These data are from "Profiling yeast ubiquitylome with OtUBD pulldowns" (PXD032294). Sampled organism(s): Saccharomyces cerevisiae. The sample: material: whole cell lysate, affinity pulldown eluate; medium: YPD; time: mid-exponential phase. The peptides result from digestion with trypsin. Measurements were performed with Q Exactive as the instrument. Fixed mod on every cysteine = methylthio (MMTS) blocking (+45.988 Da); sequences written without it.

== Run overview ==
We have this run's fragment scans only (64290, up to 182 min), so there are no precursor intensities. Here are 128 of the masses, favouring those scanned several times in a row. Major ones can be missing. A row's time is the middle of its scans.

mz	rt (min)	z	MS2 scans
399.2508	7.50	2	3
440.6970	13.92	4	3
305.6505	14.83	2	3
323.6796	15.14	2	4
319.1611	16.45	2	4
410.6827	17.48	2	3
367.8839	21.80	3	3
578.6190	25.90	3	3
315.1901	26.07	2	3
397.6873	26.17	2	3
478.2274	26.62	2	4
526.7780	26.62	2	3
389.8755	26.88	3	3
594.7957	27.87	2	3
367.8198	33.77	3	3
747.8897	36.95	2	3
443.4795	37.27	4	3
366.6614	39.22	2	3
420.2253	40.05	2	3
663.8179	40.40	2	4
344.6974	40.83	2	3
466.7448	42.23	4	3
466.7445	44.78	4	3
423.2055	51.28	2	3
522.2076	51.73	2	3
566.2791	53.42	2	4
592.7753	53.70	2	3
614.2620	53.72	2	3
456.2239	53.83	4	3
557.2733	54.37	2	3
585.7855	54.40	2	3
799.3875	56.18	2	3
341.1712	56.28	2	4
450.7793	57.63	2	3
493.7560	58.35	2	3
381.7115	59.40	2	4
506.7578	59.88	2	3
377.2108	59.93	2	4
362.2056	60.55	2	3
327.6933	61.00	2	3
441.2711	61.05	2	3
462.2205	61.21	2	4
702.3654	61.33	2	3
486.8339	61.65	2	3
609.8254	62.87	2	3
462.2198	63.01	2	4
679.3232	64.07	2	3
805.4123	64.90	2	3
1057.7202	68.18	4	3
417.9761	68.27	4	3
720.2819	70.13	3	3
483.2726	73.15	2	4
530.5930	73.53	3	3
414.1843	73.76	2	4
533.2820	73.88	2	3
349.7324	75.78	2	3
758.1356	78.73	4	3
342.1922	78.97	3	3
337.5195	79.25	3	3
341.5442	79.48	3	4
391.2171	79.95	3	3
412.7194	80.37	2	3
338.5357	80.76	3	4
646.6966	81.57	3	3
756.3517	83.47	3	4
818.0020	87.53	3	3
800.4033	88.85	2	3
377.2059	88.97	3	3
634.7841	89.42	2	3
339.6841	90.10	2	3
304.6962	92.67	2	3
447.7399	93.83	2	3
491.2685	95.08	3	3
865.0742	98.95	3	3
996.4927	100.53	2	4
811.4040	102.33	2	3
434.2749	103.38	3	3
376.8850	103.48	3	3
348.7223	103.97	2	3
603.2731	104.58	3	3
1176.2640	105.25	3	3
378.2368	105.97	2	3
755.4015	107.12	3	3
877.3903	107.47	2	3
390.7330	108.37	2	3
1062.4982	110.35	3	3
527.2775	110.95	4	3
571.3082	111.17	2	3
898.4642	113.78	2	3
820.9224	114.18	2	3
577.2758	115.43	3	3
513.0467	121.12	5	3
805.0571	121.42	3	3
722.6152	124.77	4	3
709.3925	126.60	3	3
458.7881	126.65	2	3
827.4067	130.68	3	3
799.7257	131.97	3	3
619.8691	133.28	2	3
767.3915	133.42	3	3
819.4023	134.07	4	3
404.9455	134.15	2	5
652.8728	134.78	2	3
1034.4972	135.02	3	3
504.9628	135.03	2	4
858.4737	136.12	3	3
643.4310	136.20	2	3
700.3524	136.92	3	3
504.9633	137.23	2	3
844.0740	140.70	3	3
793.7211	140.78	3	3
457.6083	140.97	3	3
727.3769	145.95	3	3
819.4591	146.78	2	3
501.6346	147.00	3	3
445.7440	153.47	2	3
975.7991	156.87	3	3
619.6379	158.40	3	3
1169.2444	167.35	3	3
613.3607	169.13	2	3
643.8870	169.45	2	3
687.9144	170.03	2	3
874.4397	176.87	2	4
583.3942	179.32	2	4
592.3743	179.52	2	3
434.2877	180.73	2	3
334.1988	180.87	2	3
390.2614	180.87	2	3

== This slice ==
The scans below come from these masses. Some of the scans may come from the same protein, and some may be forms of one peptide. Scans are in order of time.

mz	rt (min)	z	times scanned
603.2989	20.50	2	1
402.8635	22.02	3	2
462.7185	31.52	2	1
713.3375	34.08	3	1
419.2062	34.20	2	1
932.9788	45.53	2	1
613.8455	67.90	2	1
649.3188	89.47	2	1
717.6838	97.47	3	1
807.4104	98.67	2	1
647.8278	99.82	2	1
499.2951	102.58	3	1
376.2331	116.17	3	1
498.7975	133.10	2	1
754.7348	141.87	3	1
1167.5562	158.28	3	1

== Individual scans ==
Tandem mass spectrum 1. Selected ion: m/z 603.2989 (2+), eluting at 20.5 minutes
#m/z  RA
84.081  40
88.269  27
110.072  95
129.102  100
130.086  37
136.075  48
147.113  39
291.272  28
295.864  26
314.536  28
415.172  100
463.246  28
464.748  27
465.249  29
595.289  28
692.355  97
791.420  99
What each peak is:
147.113  y1
463.246  y4
692.355  y6
791.420  y7
464.748  y8(2+)
415.172  b3
129.102  y1-H2O
130.086  y1-NH3
84.081  immonium K-NH3
110.072  immonium H
136.075  immonium Y
465.249  y8(2+)+i
Putative IDs:
1) YNHVQTSTQK (secure, 99%)
From: Protein MRH1 (MRH1, Q12117) (or a close relative)

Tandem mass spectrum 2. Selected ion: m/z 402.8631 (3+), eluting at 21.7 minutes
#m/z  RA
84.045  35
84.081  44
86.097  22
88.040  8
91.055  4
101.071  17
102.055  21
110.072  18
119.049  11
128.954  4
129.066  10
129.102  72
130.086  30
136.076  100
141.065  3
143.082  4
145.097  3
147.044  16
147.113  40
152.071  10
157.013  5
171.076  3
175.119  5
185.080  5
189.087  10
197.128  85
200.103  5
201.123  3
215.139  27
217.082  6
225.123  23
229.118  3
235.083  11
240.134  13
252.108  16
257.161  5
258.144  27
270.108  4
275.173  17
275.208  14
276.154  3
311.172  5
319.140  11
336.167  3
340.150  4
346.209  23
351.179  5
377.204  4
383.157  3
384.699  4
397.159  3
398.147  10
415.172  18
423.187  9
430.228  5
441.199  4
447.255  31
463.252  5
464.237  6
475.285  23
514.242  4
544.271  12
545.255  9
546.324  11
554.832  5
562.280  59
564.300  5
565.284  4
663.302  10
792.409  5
Against scan 1, this peptide measures about 0.98 Da heavier. The peaks in common include scan 1's b3, y1 and y4. Moved by the same mass: that scan's y7 to 792.409.
What each peak is:
147.113  y1
275.173  y2
463.252  y4
564.300  y5
792.409  y7
415.172  b3
514.242  b4
129.102  y1-H2O
130.086  y1-NH3
257.161  y2-H2O
258.144  y2-NH3
397.159  b3-H2O
398.147  b3-NH3
351.179  internal NHV
84.045  immonium Q-NH3
84.081  immonium K-NH3
101.071  immonium Q
110.072  immonium H
136.076  immonium Y
Putative IDs:
1) YNHVQ[Deamidated]TSTQK (uncertain, 55%)
2) YNHVQTSTQ[Deamidated]K (outside chance, 30%)
From: Protein MRH1 (MRH1, Q12117) (or a close relative)

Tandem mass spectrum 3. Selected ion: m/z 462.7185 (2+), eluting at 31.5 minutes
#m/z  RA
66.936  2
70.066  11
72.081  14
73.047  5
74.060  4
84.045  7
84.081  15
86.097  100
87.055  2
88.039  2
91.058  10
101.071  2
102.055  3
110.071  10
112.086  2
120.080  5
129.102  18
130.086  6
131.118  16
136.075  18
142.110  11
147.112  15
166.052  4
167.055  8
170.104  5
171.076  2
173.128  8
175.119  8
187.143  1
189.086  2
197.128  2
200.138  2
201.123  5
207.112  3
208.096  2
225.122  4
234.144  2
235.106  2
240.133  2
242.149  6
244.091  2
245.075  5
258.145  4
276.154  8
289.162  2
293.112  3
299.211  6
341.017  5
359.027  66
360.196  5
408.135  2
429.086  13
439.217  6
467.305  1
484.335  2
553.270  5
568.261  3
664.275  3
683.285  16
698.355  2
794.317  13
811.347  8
What each peak is:
147.112  y1
276.154  y2
439.217  y3
568.261  y4
683.285  y5
811.347  y6
242.149  b2
129.102  y1-H2O
130.086  y1-NH3
258.145  y2-H2O
794.317  y6-NH3
225.122  b2-NH3
408.135  internal DEY
84.045  immonium E-H2O
84.081  immonium K-NH3
86.097  immonium L/I
88.039  immonium D
101.071  immonium Q
102.055  immonium E
136.075  immonium Y
Putative IDs:
1) LQDEYEK (secure, 99%)
From: General transcription and DNA repair factor IIH helicase subunit XPD/RAD3 (RAD3, P06839)

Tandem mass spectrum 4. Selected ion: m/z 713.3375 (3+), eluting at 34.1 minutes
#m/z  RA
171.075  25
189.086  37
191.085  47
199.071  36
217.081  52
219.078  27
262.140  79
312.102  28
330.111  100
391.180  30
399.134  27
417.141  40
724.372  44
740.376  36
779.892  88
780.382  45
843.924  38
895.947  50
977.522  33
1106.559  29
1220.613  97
What each peak is:
262.140  y2
391.180  y3
977.522  y8
1106.559  y9
1220.613  y10
724.372  y12(2+)
895.947  y15(2+)
217.081  b2
779.892  y13-NH3(2+)
843.924  y14-NH3(2+)
199.071  b2-H2O
330.111  b3-H2O
417.141  b4-H2O
189.086  a2
191.085  internal SM-CO
219.078  internal SM
Putative IDs:
1) ESMSQQNLNETTQKKEDK (probable, 90%)
From: GTP-binding protein YPT1 (YPT1, P01123)

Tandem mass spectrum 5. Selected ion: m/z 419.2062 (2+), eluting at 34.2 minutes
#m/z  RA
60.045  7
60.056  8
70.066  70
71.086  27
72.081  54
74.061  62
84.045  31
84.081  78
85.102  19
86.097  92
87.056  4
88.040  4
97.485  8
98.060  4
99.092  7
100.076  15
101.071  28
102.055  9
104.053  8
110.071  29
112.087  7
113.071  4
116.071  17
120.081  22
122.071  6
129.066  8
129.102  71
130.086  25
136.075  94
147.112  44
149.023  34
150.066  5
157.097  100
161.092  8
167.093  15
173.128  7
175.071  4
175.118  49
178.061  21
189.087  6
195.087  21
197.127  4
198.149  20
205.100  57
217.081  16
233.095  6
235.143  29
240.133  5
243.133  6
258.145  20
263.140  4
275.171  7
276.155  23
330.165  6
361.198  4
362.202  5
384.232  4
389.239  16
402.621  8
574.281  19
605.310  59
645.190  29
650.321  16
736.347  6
What each peak is:
147.112  y1
276.155  y2
389.239  y3
605.310  y5
736.347  y6
233.095  b2
129.102  y1-H2O
130.086  y1-NH3
258.145  y2-H2O
74.061  a1
205.100  a2
330.165  internal SEI
60.045  immonium S
84.045  immonium E-H2O
84.081  immonium K-NH3
86.097  immonium L/I
102.055  immonium E
104.053  immonium M
Putative IDs:
1) TMSEIEK (secure, 99%)
From: General transcription and DNA repair factor IIH helicase subunit XPD/RAD3 (RAD3, P06839)

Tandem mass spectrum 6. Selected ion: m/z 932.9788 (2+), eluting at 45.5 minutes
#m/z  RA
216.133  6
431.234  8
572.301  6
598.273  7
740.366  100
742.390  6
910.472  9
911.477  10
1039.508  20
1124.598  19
What each peak is:
740.366  y6
911.477  b7
Putative IDs:
1) RQTKYFSTIAYTETR (uncertain, 60%)
From: Putative uncharacterized protein YOR008W-B (YOR008W-B, P0C5Q9), if the peptide is right

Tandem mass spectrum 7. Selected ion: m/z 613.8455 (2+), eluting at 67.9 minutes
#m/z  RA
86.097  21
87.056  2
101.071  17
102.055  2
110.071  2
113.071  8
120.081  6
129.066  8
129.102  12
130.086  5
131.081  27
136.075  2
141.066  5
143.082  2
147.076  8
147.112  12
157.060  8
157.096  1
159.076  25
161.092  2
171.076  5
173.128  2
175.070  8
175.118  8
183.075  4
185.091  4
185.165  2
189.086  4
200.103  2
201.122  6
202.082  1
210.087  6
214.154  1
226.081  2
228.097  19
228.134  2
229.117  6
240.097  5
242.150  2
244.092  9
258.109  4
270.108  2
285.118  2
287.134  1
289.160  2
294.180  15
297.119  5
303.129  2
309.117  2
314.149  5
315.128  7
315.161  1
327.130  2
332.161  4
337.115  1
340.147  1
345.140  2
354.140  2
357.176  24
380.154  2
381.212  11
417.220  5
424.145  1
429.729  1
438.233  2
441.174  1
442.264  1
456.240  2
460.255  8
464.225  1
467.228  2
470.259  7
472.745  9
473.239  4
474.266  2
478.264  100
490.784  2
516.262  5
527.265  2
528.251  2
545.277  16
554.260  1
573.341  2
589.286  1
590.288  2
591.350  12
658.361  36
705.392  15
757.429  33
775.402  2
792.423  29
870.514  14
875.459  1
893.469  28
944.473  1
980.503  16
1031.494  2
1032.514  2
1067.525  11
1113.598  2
What each peak is:
175.118  y1
289.160  y2
417.220  y3
545.277  y4
658.361  y5
757.429  y6
870.514  y7
1113.598  y9
229.117  b2
357.176  b3
470.259  b4
527.265  y4-H2O
528.251  y4-NH3
340.147  b3-NH3
201.122  a2
442.264  a4
456.240  internal DQLV
86.097  immonium L/I
87.056  immonium N
101.071  immonium Q
Putative IDs:
1) LDQLVIQQNR (secure, 99%)
From: ISWI chromatin-remodeling complex ATPase ISW1 (ISW1, P38144)

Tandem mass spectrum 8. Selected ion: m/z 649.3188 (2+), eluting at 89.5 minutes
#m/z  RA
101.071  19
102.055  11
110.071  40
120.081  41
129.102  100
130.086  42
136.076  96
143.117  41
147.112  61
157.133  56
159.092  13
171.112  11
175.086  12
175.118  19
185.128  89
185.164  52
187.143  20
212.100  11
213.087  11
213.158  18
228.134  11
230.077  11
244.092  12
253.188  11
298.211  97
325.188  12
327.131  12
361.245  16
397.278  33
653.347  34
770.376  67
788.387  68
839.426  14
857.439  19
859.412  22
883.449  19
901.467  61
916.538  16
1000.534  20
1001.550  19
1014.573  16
What each peak is: nothing assigned
Putative IDs: not identified

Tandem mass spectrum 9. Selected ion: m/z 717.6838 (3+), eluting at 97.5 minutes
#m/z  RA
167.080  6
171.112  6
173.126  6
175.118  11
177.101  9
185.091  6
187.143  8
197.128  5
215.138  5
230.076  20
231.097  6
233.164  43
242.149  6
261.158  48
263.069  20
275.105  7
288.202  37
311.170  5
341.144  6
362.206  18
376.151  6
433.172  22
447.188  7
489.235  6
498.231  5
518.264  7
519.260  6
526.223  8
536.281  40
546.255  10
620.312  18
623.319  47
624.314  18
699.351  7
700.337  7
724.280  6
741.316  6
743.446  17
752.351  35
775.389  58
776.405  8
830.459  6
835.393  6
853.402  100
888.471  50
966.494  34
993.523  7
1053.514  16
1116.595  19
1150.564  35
What each peak is:
175.118  y1
536.281  y4
623.319  y5
752.351  y6
853.402  y7
966.494  y8
1053.514  y9
1150.564  y10
261.158  b2
362.206  b3
518.264  y4-H2O
519.260  y4-NH3
835.393  y7-H2O
233.164  a2
167.080  internal PS-H2O
185.091  internal PS
187.143  internal LT-CO
197.128  internal LT-H2O
215.138  internal LT
231.097  internal TE
341.144  internal PEN
526.223  internal PENAN
Putative IDs:
1) FLTPENANNPSITESPYTR (secure, 99%)
From: Triacylglycerol lipase 3 (TGL3, P40308)

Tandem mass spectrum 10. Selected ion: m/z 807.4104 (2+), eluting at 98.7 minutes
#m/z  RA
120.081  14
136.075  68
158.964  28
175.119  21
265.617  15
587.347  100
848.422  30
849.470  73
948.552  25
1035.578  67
What each peak is:
175.119  y1
587.347  y5
849.470  y7
948.552  y8
1035.578  y9
136.075  immonium Y
Putative IDs:
1) EGYTQSVYVPLTTR (probable, 90%)
From: Putative methyltransferase YMR310C (YMR310C, Q04867)

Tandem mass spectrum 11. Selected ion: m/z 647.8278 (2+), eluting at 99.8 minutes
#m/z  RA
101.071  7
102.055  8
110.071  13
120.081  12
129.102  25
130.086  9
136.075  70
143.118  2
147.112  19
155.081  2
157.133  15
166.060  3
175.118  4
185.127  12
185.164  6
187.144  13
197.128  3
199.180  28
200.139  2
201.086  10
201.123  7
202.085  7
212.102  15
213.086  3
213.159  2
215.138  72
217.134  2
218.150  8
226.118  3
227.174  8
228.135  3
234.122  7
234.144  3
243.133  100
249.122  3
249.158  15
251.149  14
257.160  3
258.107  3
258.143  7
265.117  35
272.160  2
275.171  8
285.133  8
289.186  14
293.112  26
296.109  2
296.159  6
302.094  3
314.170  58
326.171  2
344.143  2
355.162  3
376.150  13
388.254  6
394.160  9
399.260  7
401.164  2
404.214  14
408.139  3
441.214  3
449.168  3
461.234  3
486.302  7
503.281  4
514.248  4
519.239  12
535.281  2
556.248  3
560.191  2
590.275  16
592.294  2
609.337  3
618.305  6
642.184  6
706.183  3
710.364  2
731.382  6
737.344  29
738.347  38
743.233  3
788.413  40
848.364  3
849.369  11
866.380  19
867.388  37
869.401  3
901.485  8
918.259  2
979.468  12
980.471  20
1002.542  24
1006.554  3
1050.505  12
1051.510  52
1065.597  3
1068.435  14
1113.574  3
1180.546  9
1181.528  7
What each peak is:
147.112  y1
275.171  y2
388.254  y3
503.281  y4
618.305  y5
788.413  y7
1002.542  y9
293.112  b2
394.160  b3
129.102  y1-H2O
130.086  y1-NH3
257.160  y2-H2O
258.143  y2-NH3
1113.574  y10-H2O
376.150  b3-H2O
265.117  a2
272.160  internal TLG
344.143  internal LDD
401.164  internal GLDD
101.071  immonium Q
102.055  immonium E
136.075  immonium Y
Putative IDs:
1) YETLGLDDLQK (secure, 99%)
From: ISWI chromatin-remodeling complex ATPase ISW1 (ISW1, P38144)

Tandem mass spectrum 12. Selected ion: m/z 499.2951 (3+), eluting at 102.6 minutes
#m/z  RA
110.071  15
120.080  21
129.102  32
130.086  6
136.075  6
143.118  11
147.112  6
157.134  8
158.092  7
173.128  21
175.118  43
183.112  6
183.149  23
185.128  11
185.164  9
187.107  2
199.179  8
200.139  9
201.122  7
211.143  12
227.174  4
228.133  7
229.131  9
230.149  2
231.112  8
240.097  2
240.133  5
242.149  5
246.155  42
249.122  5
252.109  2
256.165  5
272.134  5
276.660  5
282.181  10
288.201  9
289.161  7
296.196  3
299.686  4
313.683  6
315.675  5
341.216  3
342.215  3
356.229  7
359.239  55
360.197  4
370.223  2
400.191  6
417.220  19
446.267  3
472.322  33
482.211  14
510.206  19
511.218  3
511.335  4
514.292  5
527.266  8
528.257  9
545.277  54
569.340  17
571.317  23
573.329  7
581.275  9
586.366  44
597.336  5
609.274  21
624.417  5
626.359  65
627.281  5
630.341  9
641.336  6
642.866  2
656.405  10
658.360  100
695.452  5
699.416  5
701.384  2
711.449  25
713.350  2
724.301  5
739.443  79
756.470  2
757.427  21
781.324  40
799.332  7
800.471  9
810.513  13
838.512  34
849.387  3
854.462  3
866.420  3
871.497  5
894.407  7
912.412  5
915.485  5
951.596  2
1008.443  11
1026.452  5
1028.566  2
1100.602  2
Compared with scan 7, the neutral mass is about 269.19 Da heavier. Recurring here: that scan's y1, y2, y3, y4, y5 and y6. Moved by the same mass: scan 7's b3 to 626.359 (b5 here), b4 to 739.443 (b6 here).
What each peak is:
175.118  y1
289.161  y2
417.220  y3
545.277  y4
658.360  y5
757.427  y6
626.359  b5
313.683  b5(2+)
739.443  b6
370.223  b6(2+)
838.512  b7
951.596  b8
158.092  y1-NH3
272.134  y2-NH3
400.191  y3-NH3
527.266  y4-H2O
641.336  y5-NH3
711.449  a6
810.513  a7
341.216  internal QLV
Putative IDs:
1) LRLDQLVIQQNR (secure, 98%)
From: ISWI chromatin-remodeling complex ATPase ISW1 (ISW1, P38144)

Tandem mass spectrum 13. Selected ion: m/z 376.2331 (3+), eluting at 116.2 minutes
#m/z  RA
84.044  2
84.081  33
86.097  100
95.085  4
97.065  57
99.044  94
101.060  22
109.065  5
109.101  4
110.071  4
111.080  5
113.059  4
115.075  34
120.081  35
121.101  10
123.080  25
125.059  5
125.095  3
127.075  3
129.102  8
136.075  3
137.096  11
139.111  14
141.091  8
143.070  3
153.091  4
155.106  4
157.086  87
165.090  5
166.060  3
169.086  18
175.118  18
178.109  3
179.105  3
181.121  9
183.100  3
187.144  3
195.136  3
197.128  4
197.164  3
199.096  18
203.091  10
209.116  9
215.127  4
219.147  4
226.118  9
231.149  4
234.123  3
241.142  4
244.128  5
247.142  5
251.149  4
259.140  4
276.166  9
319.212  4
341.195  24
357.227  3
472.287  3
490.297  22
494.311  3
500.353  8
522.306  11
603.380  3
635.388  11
What each peak is:
175.118  y1
490.297  y4
603.380  y5
522.306  b4
635.388  b5
472.287  y4-H2O
259.140  b2-NH3
357.227  b3-H2O
494.311  a4
84.081  immonium K-NH3
86.097  immonium L/I
120.081  immonium F
Putative IDs:
1) KFVFLLTTR as its M+2 isotope (favoured, 65%)
From: ISWI chromatin-remodeling complex ATPase ISW1 (ISW1, P38144) (or a close relative), if the peptide is right

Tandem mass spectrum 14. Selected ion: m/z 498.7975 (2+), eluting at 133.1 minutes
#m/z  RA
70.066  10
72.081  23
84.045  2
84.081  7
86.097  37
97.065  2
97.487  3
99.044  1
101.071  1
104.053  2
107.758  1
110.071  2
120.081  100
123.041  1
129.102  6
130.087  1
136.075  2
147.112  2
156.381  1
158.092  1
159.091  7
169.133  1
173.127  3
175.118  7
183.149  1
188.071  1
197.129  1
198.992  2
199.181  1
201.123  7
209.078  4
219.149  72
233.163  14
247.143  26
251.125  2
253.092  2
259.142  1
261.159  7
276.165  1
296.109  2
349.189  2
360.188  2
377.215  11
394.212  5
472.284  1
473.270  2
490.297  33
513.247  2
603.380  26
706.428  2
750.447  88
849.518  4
What each peak is:
175.118  y1
276.165  y2
377.215  y3
490.297  y4
603.380  y5
750.447  y6
849.518  y7
247.143  b2
394.212  b3
158.092  y1-NH3
259.142  y2-NH3
360.188  y3-NH3
472.284  y4-H2O
473.270  y4-NH3
219.149  a2
233.163  internal FL-CO
261.159  internal FL
72.081  immonium V
86.097  immonium L/I
120.081  immonium F
Putative IDs:
1) FVFLLTTR (secure, 99%)
From: ISWI chromatin-remodeling complex ATPase ISW1 (ISW1, P38144) (or a close relative)

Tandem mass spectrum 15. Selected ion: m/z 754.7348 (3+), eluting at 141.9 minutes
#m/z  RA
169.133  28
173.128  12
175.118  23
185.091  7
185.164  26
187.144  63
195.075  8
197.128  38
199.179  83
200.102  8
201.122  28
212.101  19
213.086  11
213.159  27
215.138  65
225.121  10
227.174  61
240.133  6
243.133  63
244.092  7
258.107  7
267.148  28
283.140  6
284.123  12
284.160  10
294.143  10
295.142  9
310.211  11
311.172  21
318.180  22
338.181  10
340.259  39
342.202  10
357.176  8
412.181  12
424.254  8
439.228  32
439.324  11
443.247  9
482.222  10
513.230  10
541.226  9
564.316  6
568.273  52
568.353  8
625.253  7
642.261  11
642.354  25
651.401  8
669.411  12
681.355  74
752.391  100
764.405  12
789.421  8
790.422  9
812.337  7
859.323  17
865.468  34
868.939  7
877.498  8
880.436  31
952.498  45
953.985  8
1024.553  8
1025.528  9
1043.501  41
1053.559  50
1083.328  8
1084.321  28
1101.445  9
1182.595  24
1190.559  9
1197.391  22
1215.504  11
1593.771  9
What each peak is:
175.118  y1
338.181  y2
439.228  y3
568.273  y4
681.355  y5
752.391  y6
865.468  y7
952.498  y8
1053.559  y9
1182.595  y10
1593.771  y14
227.174  b2
340.259  b3
439.324  b4
669.411  b6
651.401  b6-H2O
199.179  a2
173.128  internal SL-CO
185.091  internal PD-CO
185.164  internal LV-CO
200.102  internal AQ
201.122  internal SL
213.086  internal PD
213.159  internal LV
215.138  internal LE-CO
225.121  internal LE-H2O
243.133  internal LE
258.107  internal QE
284.123  internal PDA
342.202  internal LVE
412.181  internal PDAQ
443.247  internal LVET
541.226  internal PDAQE
Putative IDs:
1) LILVETPDAQETSLALETYR (secure, 99%)
From: General transcription and DNA repair factor IIH helicase subunit XPD/RAD3 (RAD3, P06839)

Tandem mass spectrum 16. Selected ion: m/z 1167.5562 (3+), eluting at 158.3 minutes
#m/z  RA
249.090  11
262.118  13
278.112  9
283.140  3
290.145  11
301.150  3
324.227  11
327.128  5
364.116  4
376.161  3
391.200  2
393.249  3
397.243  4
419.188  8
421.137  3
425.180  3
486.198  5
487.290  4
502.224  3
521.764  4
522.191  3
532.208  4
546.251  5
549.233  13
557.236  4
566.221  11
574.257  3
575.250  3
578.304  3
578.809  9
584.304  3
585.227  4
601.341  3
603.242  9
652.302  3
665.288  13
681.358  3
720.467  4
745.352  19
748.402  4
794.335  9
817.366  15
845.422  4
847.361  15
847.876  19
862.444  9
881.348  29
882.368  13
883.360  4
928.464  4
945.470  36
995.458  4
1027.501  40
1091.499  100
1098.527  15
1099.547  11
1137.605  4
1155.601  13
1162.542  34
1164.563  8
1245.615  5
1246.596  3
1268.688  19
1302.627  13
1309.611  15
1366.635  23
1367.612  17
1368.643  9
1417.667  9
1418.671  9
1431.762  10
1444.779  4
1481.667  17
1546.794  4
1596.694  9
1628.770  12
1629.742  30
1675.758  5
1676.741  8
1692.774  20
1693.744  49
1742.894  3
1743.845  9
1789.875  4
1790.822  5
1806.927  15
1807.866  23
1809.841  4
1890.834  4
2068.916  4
What each peak is: nothing assigned
Putative IDs: no confident match

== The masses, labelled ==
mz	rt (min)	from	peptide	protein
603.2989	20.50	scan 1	YNHVQTSTQK	MRH1 (or a close relative)
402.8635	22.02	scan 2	YNHVQ[Deamidated]TSTQK (site uncertain)	MRH1 (or a close relative)
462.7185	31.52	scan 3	LQDEYEK	RAD3
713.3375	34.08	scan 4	ESMSQQNLNETTQKKEDK	YPT1
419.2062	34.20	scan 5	TMSEIEK	RAD3
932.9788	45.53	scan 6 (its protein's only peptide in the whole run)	RQTKYFSTIAYTETR (uncertain)	YOR008W-B, if the peptide is right (rests on one peptide)
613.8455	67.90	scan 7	LDQLVIQQNR	ISW1
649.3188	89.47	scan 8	unassigned	-
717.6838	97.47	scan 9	FLTPENANNPSITESPYTR	TGL3
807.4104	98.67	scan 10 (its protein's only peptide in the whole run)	EGYTQSVYVPLTTR	YMR310C (rests on one peptide)
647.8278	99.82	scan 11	YETLGLDDLQK	ISW1
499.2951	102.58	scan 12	LRLDQLVIQQNR	ISW1
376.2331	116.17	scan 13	KFVFLLTTR as its M+2 isotope (uncertain)	ISW1 (or a close relative), if the peptide is right
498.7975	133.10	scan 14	FVFLLTTR	ISW1 (or a close relative)
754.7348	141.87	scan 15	LILVETPDAQETSLALETYR	RAD3
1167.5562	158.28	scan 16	unassigned	-

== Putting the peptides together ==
- Scans 3, 5 and 15: 3 peptides of General transcription and DNA repair factor IIH helicase subunit XPD/RAD3 (RAD3, P06839). These scans cover residues 75-81, 282-288 and 568-587 of its 778 residues.
- Scans 7, 11, 12 and 14: 4 peptides of ISWI chromatin-remodeling complex ATPase ISW1 (ISW1, P38144). These scans cover residues 572-579, 644-655 and 726-736 of its 1129 residues. 1 of the peptides could also come from a close relative. Scan 13 may belong here too.